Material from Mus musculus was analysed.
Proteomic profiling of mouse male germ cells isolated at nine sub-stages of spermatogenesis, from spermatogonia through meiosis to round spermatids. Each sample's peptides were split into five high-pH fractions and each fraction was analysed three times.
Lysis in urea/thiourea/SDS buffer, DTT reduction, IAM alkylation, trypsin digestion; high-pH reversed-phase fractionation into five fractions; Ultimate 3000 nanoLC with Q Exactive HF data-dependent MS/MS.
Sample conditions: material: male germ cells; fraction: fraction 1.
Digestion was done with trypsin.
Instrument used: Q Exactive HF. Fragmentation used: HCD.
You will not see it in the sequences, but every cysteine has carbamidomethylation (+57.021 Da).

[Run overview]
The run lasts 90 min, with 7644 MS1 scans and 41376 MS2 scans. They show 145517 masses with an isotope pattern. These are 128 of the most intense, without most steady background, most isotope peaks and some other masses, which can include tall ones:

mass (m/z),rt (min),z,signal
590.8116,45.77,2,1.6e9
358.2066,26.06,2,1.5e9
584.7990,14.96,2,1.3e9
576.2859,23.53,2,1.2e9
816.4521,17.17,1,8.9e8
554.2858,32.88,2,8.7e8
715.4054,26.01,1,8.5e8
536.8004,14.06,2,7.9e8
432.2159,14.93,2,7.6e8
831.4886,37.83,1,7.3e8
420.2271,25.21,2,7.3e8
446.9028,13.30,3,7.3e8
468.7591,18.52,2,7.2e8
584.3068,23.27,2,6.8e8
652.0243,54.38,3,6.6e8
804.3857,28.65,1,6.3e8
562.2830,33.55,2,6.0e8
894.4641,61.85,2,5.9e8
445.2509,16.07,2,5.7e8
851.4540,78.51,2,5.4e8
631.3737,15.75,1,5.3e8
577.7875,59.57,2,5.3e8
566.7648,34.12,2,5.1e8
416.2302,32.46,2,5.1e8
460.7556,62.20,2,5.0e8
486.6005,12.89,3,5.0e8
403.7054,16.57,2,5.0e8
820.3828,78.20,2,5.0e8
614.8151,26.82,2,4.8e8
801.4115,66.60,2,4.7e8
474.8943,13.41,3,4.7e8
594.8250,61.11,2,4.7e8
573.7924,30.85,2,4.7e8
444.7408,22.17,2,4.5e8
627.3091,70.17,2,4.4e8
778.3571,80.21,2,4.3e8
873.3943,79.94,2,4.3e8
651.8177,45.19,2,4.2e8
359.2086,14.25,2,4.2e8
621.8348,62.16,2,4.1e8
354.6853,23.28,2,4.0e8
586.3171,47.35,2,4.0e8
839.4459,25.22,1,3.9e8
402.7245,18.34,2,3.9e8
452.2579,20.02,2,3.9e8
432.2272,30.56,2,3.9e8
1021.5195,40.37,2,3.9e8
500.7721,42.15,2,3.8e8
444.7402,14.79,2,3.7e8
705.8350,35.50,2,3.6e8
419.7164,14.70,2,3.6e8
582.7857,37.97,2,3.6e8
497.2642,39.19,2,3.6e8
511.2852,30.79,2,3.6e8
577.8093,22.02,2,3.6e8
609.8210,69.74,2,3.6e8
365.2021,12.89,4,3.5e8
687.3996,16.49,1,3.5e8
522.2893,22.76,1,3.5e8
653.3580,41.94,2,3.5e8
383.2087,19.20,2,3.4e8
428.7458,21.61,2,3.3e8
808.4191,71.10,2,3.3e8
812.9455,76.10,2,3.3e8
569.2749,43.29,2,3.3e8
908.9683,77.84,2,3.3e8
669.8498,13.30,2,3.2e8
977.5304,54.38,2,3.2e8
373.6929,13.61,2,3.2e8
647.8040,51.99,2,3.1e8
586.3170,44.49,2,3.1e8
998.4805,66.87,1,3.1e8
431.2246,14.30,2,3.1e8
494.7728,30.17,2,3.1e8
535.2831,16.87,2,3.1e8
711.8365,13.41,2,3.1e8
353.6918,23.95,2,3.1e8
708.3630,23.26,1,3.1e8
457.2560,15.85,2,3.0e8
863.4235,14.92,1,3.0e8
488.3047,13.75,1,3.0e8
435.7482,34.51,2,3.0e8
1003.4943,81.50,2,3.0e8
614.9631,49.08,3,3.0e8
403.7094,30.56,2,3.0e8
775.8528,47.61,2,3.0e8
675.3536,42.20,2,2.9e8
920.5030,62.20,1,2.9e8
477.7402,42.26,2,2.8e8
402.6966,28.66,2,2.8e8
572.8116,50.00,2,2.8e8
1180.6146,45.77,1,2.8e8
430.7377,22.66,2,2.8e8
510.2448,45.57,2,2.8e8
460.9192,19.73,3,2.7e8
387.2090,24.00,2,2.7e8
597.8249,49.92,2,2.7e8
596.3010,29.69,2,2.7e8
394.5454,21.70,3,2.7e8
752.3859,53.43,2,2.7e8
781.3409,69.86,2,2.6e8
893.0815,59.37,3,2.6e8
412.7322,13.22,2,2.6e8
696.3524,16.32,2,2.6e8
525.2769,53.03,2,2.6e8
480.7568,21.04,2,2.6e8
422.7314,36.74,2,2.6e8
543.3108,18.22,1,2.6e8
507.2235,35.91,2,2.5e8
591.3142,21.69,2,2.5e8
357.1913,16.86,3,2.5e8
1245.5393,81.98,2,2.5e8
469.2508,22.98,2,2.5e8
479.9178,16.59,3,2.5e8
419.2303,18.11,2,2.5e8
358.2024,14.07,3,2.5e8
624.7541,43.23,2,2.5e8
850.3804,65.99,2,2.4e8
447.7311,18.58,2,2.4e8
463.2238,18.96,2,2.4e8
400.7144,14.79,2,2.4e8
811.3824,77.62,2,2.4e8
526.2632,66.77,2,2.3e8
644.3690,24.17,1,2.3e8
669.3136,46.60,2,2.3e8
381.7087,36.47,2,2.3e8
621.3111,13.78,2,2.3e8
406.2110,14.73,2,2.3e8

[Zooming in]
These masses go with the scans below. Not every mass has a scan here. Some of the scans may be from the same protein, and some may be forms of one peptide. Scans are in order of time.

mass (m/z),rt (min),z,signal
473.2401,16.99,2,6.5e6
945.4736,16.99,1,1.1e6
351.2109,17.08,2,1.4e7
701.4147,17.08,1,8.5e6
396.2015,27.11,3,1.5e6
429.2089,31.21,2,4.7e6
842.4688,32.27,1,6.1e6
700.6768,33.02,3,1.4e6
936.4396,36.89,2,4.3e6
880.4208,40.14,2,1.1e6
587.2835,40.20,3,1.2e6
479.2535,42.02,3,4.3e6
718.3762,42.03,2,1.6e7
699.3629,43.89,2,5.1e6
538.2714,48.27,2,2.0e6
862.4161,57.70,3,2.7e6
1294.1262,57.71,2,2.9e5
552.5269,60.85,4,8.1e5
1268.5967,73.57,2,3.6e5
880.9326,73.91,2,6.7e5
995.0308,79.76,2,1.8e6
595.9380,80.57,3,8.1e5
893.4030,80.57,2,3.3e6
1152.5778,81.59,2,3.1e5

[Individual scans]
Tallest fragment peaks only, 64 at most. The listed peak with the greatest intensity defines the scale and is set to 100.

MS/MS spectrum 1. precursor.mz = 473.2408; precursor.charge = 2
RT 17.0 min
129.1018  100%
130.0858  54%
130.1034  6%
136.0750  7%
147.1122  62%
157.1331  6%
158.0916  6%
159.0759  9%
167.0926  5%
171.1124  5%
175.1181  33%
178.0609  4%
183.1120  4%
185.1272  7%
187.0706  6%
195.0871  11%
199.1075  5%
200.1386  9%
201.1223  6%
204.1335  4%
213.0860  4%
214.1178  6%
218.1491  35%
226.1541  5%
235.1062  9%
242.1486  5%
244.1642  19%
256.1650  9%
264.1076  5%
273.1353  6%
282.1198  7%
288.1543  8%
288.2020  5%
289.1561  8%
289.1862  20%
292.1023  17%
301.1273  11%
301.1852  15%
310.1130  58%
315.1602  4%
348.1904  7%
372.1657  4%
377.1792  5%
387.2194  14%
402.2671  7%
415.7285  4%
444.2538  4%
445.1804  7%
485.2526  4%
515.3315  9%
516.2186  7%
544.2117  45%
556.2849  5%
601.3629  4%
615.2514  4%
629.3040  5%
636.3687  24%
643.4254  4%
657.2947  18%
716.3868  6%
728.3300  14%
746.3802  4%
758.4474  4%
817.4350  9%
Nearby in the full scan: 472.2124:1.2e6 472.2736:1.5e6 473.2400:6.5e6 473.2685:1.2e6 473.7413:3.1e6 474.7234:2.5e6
Peptide call: DGHYAIAAK
Confidence: confident
Assigned peaks: 129.1018 = y1-H2O; 130.0858 = y1-NH3; 130.1034 = y1-H2O M+1; 136.0750 = Y immonium; 147.1122 = y1; 157.1331 = int(AI-CO); 167.0926 = int(GH-CO); 185.1272 = int(AI); 195.0871 = int(GH); 200.1386 = y2-H2O; 201.1223 = y2-NH3; 218.1491 = y2; 235.1062 = int(YA); 256.1650 = int(AIA); 273.1353 = int(HY-CO); 282.1198 = a3; 289.1862 = y3; 292.1023 = b3-H2O; 301.1273 = int(HY); 310.1130 = b3; 348.1904 = int(YAI); 372.1657 = int(HYA); 387.2194 = y7 2+; 402.2671 = y4; 415.7285 = y8 2+; 516.2186 = a5; 544.2117 = b5; 629.3040 = a6; 636.3687 = y6; 657.2947 = b6; 728.3300 = b7

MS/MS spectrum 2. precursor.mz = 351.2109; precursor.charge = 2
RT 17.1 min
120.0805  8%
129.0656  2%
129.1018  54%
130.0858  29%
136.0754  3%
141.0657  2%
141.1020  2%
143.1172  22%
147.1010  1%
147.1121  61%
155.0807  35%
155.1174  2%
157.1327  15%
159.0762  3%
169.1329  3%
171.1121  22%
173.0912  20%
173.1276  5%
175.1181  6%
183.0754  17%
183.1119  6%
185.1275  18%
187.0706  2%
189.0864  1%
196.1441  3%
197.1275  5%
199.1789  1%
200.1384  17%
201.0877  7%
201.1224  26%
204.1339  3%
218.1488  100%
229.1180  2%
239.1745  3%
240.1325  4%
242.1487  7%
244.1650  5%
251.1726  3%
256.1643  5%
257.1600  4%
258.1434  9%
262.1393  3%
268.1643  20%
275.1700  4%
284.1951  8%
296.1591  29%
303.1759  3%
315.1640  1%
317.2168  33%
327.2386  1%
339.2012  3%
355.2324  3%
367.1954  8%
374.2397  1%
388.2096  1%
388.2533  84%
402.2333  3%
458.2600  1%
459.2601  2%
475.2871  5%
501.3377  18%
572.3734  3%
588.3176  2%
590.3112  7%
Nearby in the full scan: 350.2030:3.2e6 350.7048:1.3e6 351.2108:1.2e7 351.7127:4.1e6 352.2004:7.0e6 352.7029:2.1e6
Peptide call: EAIAVAK
Confidence: confident
Assigned peaks: 129.1018 = y1-H2O; 130.0858 = y1-NH3; 143.1172 = int(AV-CO); 147.1121 = y1; 157.1327 = int(AI-CO); 171.1121 = int(AV); 173.0912 = a2; 183.0754 = b2-H2O; 185.1275 = int(AI); 200.1384 = y2-H2O; 201.0877 = b2; 201.1224 = y2-NH3; 218.1488 = y2; 242.1487 = int(AVA); 251.1726 = y5 2+; 256.1643 = int(AIA); 284.1951 = int(IAV); 296.1591 = b3-H2O; 317.2168 = y3; 355.2324 = int(AIAV); 367.1954 = b4-H2O; 388.2533 = y4; 501.3377 = y5; 572.3734 = y6

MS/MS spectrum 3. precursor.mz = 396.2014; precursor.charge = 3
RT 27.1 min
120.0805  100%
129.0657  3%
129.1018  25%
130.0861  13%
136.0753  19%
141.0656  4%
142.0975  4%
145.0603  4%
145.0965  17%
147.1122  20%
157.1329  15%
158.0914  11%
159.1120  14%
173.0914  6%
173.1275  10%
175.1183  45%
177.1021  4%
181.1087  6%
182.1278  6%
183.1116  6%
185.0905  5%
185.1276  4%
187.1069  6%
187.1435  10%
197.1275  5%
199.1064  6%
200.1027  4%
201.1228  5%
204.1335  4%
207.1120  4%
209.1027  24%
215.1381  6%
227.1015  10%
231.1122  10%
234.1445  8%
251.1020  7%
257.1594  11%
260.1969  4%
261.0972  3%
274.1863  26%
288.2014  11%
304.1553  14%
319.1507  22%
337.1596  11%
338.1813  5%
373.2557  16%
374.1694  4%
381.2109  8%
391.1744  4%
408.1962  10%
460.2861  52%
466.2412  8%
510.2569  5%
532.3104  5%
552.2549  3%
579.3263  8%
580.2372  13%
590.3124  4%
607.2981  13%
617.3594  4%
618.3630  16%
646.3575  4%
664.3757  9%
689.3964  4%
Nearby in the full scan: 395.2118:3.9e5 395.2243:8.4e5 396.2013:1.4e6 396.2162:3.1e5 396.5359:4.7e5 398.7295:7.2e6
Peptide call: no peptide assigned

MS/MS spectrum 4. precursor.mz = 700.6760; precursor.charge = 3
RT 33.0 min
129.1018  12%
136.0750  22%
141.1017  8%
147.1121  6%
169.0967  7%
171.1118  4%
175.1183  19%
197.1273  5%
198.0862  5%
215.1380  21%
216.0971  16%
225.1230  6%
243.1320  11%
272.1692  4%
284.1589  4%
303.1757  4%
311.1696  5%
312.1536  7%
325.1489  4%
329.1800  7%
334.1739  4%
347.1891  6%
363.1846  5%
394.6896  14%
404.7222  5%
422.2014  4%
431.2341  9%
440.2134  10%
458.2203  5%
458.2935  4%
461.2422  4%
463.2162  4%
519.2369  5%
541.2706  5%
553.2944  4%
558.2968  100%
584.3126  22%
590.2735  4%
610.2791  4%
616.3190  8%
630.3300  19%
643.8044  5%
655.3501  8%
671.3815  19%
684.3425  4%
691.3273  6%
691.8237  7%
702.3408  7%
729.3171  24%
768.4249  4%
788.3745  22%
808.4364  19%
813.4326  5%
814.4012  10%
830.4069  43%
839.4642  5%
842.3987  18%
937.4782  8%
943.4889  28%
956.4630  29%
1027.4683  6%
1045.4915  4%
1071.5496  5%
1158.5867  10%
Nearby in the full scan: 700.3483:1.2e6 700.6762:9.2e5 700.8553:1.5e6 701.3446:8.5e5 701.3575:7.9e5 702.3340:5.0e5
Peptide call: VKDMAAPGTSSVPAPTAGN(+0.98)AEK
Confidence: probable
Assigned peaks: 129.1018 = y1-H2O; 147.1121 = y1; 329.1800 = y3-H2O; 347.1891 = y3; 394.6896 = y8 2+; 519.2369 = y5; 590.2735 = y6; 691.3273 = y7; 788.3745 = y8; 956.4630 = y10; 1045.4915 = b11

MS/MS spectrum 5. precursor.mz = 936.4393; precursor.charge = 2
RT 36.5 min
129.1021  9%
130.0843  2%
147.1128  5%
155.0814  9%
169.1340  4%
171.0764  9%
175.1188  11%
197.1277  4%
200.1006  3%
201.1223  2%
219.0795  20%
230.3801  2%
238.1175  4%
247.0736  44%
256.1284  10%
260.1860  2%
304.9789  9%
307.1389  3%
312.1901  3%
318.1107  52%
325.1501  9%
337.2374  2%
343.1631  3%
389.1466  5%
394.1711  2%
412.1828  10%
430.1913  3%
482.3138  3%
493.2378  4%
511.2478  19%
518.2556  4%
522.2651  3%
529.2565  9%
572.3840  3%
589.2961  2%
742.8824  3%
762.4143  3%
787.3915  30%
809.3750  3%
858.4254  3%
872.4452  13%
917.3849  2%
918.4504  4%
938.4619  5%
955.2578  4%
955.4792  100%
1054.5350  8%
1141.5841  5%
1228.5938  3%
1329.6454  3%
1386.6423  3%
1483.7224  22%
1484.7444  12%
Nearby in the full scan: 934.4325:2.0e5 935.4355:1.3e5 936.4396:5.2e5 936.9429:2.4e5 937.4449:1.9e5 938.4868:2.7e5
Peptide call: DMAAPGTSSVPAPTAGNAEK
Confidence: confident
Assigned peaks: 129.1021 = y1-H2O; 130.0843 = y1-NH3; 147.1128 = y1; 155.0814 = int(PG); 169.1340 = int(VP-CO); 197.1277 = int(VP); 219.0795 = a2; 238.1175 = int(PGT-H2O); 247.0736 = b2; 256.1284 = int(PGT); 318.1107 = b3; 389.1466 = b4; 430.1913 = int(PGTSS); 518.2556 = y5; 529.2565 = int(PGTSSV); 589.2961 = y6; 787.3915 = y8; 858.4254 = y9; 938.4619 = y10-NH3; 955.4792 = y10; 1054.5350 = y11; 1141.5841 = y12; 1228.5938 = y13; 1329.6454 = y14; 1483.7224 = y16

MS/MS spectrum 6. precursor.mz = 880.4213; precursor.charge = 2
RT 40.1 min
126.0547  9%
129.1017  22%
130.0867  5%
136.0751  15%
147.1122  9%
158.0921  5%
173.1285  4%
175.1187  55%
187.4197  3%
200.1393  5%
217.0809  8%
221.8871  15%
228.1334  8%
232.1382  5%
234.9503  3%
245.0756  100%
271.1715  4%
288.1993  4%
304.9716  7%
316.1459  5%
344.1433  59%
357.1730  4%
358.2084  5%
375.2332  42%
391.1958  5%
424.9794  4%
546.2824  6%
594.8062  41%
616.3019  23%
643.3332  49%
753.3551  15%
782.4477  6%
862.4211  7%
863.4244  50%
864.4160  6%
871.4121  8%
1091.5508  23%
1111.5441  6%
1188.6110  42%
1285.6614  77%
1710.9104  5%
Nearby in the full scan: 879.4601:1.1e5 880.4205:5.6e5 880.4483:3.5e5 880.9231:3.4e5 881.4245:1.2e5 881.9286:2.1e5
Peptide call: DEVMPPPLQHPQTDR
Confidence: confident
Assigned peaks: 158.0921 = y1-NH3; 175.1187 = y1; 217.0809 = a2; 245.0756 = b2; 316.1459 = a3; 344.1433 = b3; 391.1958 = y3; 546.2824 = y9 2+; 594.8062 = y10 2+; 616.3019 = y5; 643.3332 = y11 2+; 753.3551 = y6; 871.4121 = precursor-H2O 2+; 1091.5508 = y9; 1188.6110 = y10; 1285.6614 = y11

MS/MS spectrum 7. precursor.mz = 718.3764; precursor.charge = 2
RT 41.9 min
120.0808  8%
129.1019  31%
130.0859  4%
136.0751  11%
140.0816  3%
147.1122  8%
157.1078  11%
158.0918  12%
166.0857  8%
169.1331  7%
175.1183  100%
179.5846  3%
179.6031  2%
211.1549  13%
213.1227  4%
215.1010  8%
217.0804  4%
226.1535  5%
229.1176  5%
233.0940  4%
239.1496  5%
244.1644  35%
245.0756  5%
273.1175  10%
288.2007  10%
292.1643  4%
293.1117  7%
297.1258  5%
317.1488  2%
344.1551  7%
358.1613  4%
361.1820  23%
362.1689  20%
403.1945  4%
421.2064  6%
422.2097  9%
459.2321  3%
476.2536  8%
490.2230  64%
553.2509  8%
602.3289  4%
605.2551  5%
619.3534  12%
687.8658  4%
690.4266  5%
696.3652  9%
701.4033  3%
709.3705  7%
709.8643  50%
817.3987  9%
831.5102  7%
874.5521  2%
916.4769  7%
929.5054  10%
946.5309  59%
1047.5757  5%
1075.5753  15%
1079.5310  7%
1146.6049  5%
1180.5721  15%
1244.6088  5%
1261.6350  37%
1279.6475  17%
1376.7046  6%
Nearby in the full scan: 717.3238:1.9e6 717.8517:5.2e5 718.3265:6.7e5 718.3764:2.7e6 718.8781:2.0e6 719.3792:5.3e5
Peptide call: RVTYVVLDEADR
Confidence: confident
Assigned peaks: 136.0751 = Y immonium; 157.1078 = y1-H2O; 158.0918 = y1-NH3; 175.1183 = y1; 217.0804 = int(DE-CO); 229.1176 = int(LD); 239.1496 = b2-NH3; 245.0756 = int(DE); 273.1175 = y2-NH3; 344.1551 = y3-NH3; 358.1613 = int(LDE); 361.1820 = y3; 490.2230 = y4; 602.3289 = b5-NH3; 605.2551 = y5; 619.3534 = b5; 701.4033 = b6-NH3; 709.3705 = precursor-H2O 2+; 709.8643 = precursor-NH3 2+; 817.3987 = y7; 831.5102 = b7; 916.4769 = y8; 929.5054 = b8-NH3; 946.5309 = b8; 1047.5757 = a9; 1075.5753 = b9; 1079.5310 = y9; 1146.6049 = b10; 1180.5721 = y10; 1244.6088 = b11-NH3; 1261.6350 = b11; 1279.6475 = y11

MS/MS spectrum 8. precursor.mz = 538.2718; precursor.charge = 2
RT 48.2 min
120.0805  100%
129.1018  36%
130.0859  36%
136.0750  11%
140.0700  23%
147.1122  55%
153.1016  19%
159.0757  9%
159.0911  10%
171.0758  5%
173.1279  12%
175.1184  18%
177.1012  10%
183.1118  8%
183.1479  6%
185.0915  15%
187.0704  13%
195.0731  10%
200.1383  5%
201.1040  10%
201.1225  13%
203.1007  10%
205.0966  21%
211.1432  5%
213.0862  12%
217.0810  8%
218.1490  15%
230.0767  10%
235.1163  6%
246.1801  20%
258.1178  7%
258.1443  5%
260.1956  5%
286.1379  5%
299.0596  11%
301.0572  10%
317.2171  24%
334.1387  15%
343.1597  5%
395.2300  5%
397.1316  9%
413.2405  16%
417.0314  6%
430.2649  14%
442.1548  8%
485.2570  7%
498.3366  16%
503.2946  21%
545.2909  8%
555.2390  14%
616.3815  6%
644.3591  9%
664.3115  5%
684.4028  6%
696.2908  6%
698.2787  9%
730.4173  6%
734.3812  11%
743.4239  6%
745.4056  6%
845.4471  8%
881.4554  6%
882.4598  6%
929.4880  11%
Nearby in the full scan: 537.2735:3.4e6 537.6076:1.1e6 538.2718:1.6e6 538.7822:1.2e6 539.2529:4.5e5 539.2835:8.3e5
Peptide call: ETDNLWAVK
Confidence: confident
Assigned peaks: 129.1018 = y1-H2O; 130.0859 = y1-NH3; 147.1122 = y1; 159.0911 = W immonium; 203.1007 = a2; 213.0862 = b2-H2O; 246.1801 = y2; 317.2171 = y3; 343.1597 = int(DNL); 442.1548 = b4-H2O; 503.2946 = y4; 555.2390 = b5-H2O; 616.3815 = y5; 730.4173 = y6; 845.4471 = y7

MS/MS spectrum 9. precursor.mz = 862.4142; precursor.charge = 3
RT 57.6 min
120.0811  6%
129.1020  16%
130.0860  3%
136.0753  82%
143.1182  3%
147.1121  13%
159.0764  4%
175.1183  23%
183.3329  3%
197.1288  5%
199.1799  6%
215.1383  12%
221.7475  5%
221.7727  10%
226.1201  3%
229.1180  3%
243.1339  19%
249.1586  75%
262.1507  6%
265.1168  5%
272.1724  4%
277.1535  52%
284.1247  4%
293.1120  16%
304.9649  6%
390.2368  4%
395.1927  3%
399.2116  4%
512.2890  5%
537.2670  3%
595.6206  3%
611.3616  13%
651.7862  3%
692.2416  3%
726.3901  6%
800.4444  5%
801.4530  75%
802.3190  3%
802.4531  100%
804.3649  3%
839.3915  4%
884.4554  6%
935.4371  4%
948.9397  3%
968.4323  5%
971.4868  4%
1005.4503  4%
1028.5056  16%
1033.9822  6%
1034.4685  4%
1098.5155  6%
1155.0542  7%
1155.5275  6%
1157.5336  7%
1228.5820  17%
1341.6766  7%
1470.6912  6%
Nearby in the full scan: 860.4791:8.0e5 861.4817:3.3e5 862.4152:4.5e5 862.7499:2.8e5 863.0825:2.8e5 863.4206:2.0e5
Peptide call: YLLEGTAETHELAEGSSADVLHSR
Confidence: confident
Assigned peaks: 136.0753 = Y immonium; 159.0764 = int(GT); 175.1183 = y1; 215.1383 = int(LE-CO); 243.1339 = int(LE); 249.1586 = a2; 262.1507 = y2; 277.1535 = b2; 390.2368 = b3; 399.2116 = y3; 512.2890 = y4; 611.3616 = y5; 726.3901 = y6; 884.4554 = y8; 971.4868 = y9; 1028.5056 = y10; 1033.9822 = y20 2+; 1098.5155 = y21 2+; 1155.0542 = y22 2+; 1157.5336 = y11; 1228.5820 = y12; 1341.6766 = y13; 1470.6912 = y14

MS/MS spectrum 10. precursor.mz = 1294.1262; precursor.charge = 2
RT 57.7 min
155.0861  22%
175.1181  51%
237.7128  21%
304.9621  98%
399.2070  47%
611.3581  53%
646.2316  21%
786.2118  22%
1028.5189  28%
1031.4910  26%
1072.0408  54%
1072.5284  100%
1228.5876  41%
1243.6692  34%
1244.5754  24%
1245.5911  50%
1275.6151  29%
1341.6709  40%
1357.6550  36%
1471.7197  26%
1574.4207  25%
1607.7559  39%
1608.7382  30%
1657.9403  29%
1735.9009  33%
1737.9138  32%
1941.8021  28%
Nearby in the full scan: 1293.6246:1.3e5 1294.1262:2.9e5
Peptide call: YLLEGTAETHELAEGSSADVLHSR via the M+2 peak
Confidence: probable
Assigned peaks: 175.1181 = y1; 399.2070 = y3; 611.3581 = y5; 1028.5189 = y10; 1228.5876 = y12; 1244.5754 = b11; 1341.6709 = y13; 1357.6550 = b12; 1607.7559 = y15

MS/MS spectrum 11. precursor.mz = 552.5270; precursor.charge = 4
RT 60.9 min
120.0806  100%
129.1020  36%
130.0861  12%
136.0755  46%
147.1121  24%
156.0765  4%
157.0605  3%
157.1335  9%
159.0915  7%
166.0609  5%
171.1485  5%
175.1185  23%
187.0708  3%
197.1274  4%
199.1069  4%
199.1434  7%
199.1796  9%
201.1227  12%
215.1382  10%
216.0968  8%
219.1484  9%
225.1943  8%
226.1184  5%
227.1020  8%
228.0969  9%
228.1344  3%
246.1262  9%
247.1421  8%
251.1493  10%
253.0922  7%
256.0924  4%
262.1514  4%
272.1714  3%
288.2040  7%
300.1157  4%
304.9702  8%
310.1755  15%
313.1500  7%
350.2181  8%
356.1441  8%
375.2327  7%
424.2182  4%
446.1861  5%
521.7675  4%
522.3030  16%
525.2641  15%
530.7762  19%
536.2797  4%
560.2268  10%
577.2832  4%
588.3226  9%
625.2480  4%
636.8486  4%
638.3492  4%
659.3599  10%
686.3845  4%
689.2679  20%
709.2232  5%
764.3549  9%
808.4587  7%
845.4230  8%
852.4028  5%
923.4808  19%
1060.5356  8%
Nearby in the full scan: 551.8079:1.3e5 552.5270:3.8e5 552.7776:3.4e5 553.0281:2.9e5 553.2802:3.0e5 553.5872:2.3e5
Peptide call: SDKDNEFVVIHN(+0.98)GIITNYK
Confidence: confident
Assigned peaks: 120.0806 = F immonium; 129.1020 = y1-H2O; 130.0861 = y1-NH3; 136.0755 = Y immonium; 147.1121 = y1; 171.1485 = int(VV-CO); 197.1274 = int(IT-H2O); 199.1434 = int(VV); 215.1382 = int(IT); 216.0968 = int(TN); 219.1484 = int(FV-CO); 247.1421 = int(FV); 251.1493 = int(IH); 253.0922 = int(HN(+0.98)); 310.1755 = y2; 313.1500 = b3-H2O; 350.2181 = int(VIH); 424.2182 = y3; 446.1861 = b4; 521.7675 = y9-H2O 2+; 525.2641 = y4; 530.7762 = y9 2+; 560.2268 = b5; 636.8486 = y11 2+; 638.3492 = y5; 686.3845 = y12 2+; 689.2679 = b6; 808.4587 = y7; 923.4808 = y8; 1060.5356 = y9

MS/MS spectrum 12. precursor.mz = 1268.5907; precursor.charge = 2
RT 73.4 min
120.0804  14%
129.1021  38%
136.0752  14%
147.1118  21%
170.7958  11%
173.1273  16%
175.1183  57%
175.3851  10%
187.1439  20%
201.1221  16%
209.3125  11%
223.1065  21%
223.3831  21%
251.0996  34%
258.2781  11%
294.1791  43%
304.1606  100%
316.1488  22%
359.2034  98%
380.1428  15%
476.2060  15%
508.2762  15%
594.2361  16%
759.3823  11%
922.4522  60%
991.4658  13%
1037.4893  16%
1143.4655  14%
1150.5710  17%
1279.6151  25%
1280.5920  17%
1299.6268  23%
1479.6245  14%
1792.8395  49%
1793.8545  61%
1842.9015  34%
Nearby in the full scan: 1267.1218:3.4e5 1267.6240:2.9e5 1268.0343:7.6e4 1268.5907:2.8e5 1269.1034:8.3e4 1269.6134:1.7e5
Peptide call: SDIYDVGAGQHLELDYASLEPSR via the M+1 peak
Confidence: likely
Other contenders: SDIYDVGAGQ(+0.98)HLELDYASLEPSR (unlikely)
Assigned peaks for the leading candidate: 136.0752 = Y immonium; 175.1183 = y1; 316.1488 = b3; 359.2034 = y3; 594.2361 = b5; 922.4522 = y8; 1037.4893 = y9; 1150.5710 = y10; 1279.6151 = y11; 1842.9015 = y17

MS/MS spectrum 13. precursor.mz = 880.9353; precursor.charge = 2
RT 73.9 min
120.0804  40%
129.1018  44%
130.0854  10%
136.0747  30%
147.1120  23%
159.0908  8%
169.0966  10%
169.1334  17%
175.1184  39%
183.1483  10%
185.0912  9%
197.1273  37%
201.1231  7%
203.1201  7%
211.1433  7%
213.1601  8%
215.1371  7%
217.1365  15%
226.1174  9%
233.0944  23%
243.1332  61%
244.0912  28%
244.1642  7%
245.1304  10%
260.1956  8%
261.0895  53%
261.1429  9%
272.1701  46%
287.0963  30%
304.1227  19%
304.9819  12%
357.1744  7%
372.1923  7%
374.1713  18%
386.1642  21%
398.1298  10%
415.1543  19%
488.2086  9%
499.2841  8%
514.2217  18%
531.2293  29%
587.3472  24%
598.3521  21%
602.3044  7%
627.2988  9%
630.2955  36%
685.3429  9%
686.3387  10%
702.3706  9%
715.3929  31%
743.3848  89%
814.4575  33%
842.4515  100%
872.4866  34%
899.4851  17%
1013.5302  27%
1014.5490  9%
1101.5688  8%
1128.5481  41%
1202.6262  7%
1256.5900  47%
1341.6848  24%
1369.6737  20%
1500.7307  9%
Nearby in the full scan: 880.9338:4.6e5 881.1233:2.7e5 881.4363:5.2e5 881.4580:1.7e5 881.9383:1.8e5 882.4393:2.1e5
Peptide call: RMNEVIVGNDQLMEI
Confidence: confident
Assigned peaks: 243.1332 = y2-H2O; 261.1429 = y2; 287.0963 = int(GND); 357.1744 = int(DQL); 374.1713 = y3-H2O; 386.1642 = int(VGND); 415.1543 = int(GNDQ); 531.2293 = b4; 602.3044 = a5; 630.2955 = b5; 685.3429 = b12 2+; 715.3929 = a6; 743.3848 = b6; 814.4575 = a7; 842.4515 = b7; 899.4851 = b8; 1013.5302 = b9; 1128.5481 = b10; 1256.5900 = b11; 1341.6848 = y12-H2O; 1369.6737 = b12; 1500.7307 = b13

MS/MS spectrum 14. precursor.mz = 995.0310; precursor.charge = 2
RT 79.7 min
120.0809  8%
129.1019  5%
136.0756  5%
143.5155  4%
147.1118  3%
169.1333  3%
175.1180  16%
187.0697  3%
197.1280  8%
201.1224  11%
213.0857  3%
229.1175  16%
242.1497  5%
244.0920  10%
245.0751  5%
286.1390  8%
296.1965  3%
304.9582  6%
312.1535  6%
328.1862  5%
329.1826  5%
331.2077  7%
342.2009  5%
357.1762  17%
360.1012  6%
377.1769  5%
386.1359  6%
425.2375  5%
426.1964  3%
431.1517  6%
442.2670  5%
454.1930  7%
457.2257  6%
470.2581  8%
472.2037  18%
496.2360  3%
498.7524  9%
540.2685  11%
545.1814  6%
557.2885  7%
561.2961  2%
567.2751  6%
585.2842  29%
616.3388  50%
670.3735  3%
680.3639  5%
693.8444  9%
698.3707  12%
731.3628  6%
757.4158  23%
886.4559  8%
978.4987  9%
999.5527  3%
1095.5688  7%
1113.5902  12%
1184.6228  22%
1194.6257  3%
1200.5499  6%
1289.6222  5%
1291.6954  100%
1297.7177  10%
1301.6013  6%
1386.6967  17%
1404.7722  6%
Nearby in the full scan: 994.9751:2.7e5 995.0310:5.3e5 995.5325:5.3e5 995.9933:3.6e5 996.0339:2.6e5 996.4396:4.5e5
Peptide call: DAGLDLLPVVPPAN(+0.98)GVEGVR
Confidence: confident
Assigned peaks: 169.1333 = int(PV-CO); 175.1180 = y1; 187.0697 = b2; 197.1280 = int(PV); 201.1224 = int(LD-CO); 229.1175 = int(LD); 242.1497 = int(AGL); 244.0920 = b3; 286.1390 = int(GLD); 296.1965 = int(PVV); 329.1826 = a4; 331.2077 = y3; 342.2009 = int(LDL); 357.1762 = b4; 454.1930 = b5-H2O; 472.2037 = b5; 498.7524 = y10 2+; 557.2885 = a6; 567.2751 = b6-H2O; 585.2842 = b6; 616.3388 = y6; 670.3735 = a7; 680.3639 = b7-H2O; 698.3707 = b7; 731.3628 = y7; 978.4987 = y10-H2O; 1095.5688 = y11; 1194.6257 = y12; 1291.6954 = y13; 1404.7722 = y14

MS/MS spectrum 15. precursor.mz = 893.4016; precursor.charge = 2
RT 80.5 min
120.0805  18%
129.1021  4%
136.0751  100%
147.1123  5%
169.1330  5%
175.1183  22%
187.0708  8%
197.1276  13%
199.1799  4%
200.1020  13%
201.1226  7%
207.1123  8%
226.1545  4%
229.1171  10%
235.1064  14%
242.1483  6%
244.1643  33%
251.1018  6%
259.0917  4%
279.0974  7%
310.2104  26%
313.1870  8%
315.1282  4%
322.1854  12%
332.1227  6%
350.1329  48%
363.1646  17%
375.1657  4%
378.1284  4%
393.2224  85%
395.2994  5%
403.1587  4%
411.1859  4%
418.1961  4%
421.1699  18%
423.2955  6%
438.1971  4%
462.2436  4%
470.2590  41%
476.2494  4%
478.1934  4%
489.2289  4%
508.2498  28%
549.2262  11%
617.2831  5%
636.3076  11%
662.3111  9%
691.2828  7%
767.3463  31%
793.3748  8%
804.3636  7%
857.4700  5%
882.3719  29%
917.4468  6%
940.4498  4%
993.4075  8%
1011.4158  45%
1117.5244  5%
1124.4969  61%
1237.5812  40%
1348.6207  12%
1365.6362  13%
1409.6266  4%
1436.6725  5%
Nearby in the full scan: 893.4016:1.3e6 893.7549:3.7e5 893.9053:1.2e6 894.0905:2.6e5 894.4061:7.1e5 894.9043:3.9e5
Peptide call: ADYAQLLEDMQN(+0.98)AFR
Confidence: confident
Assigned peaks: 120.0805 = F immonium; 136.0751 = Y immonium; 175.1183 = y1; 187.0708 = b2; 200.1020 = int(AQ); 207.1123 = int(YA-CO); 235.1064 = int(YA); 242.1483 = int(QL); 251.1018 = int(DY-CO); 279.0974 = int(DY); 313.1870 = int(AQL); 315.1282 = int(QN(+0.98)A); 322.1854 = y2; 332.1227 = b3-H2O; 350.1329 = b3; 363.1646 = int(YAQ); 393.2224 = y3; 403.1587 = b4-H2O; 421.1699 = b4; 476.2494 = int(YAQL); 478.1934 = int(DYAQ); 508.2498 = y4; 549.2262 = b5; 636.3076 = y5; 662.3111 = b6; 767.3463 = y6; 882.3719 = y7; 993.4075 = y8-H2O; 1011.4158 = y8; 1124.4969 = y9; 1237.5812 = y10; 1348.6207 = y11-NH3; 1365.6362 = y11; 1436.6725 = y12

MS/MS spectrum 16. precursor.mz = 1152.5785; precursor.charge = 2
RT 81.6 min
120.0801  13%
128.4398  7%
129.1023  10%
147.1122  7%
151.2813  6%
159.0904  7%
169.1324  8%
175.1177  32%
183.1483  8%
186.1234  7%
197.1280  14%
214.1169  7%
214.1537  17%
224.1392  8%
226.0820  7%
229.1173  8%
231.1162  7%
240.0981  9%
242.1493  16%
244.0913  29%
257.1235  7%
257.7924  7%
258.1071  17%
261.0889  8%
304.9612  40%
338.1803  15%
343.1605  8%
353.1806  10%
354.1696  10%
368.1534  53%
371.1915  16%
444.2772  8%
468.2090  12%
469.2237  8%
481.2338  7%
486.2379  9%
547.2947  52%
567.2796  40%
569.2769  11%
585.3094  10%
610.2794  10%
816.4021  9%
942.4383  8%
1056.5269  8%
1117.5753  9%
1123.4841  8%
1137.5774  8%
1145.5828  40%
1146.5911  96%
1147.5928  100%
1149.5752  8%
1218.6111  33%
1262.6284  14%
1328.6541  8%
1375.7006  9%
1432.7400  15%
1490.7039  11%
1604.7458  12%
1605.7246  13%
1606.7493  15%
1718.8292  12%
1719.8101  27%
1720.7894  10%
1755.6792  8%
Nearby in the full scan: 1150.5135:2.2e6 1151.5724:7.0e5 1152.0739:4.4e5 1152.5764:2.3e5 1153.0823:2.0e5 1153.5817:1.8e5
Peptide call: EQQLELMTITTSLQDESPLK
Confidence: probable
Assigned peaks: 129.1023 = y1-H2O; 147.1122 = y1; 240.0981 = b2-H2O; 258.1071 = b2; 368.1534 = b3-H2O; 444.2772 = y4; 481.2338 = b4-H2O; 610.2794 = b5-H2O; 816.4021 = y7; 1117.5753 = y10; 1218.6111 = y11; 1432.7400 = y13

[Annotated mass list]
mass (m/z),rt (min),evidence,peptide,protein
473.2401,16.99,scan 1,DGHYAIAAK,Gemin5
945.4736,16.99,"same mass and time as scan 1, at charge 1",DGHYAIAAK,Gemin5
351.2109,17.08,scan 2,EAIAVAK,Gemin5
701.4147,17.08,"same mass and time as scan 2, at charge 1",EAIAVAK,Gemin5
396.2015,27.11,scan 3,unknown,-
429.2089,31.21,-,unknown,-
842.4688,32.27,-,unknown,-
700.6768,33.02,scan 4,VKDMAAPGTSSVPAPTAGN(+0.98)AEK,Ddx46
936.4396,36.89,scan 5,DMAAPGTSSVPAPTAGNAEK,Ddx46
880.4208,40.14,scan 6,DEVMPPPLQHPQTDR,Strip1
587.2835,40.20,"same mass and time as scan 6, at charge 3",DEVMPPPLQHPQTDR,Strip1
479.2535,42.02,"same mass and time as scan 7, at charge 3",RVTYVVLDEADR,Ddx46
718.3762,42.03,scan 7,RVTYVVLDEADR,Ddx46
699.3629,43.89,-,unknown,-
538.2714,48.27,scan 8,ETDNLWAVK,Vps13c
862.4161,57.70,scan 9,YLLEGTAETHELAEGSSADVLHSR,Vps13c
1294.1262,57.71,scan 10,YLLEGTAETHELAEGSSADVLHSR via the M+2 peak,Vps13c
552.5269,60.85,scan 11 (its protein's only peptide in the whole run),SDKDNEFVVIHN(+0.98)GIITNYK,Gfpt2 (rests on one peptide)
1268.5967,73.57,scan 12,SDIYDVGAGQHLELDYASLEPSR via the M+1 peak (uncertain),Vps13c
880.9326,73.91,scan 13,RMNEVIVGNDQLMEI,Eif2b3
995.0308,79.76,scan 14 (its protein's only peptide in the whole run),DAGLDLLPVVPPAN(+0.98)GVEGVR,Rnf214 (rests on one peptide)
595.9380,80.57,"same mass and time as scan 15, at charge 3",ADYAQLLEDMQN(+0.98)AFR,Atp6v1a
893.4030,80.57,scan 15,ADYAQLLEDMQN(+0.98)AFR,Atp6v1a
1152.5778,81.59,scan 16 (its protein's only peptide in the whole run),EQQLELMTITTSLQDESPLK,Trim59 (rests on one peptide)

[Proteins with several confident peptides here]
- Scans 1 and 2: 2 peptides of Gem-associated protein 5 (Gemin5, Q8BX17). These scans cover residues 1005-1011 and 1035-1043 of its 1502 residues.
- Scans 4, 5 and 7: 3 peptides of Probable ATP-dependent RNA helicase DDX46 (Ddx46, Q569Z5). These scans cover residues 522-533 and 827-848 of its 1032 residues.
- Scans 8, 9, 10 and 12: 3 peptides of Intermembrane lipid transfer protein VPS13C (Vps13c, Q8BX70). These scans cover residues 2229-2237, 2446-2468 and 2677-2700 of its 3748 residues.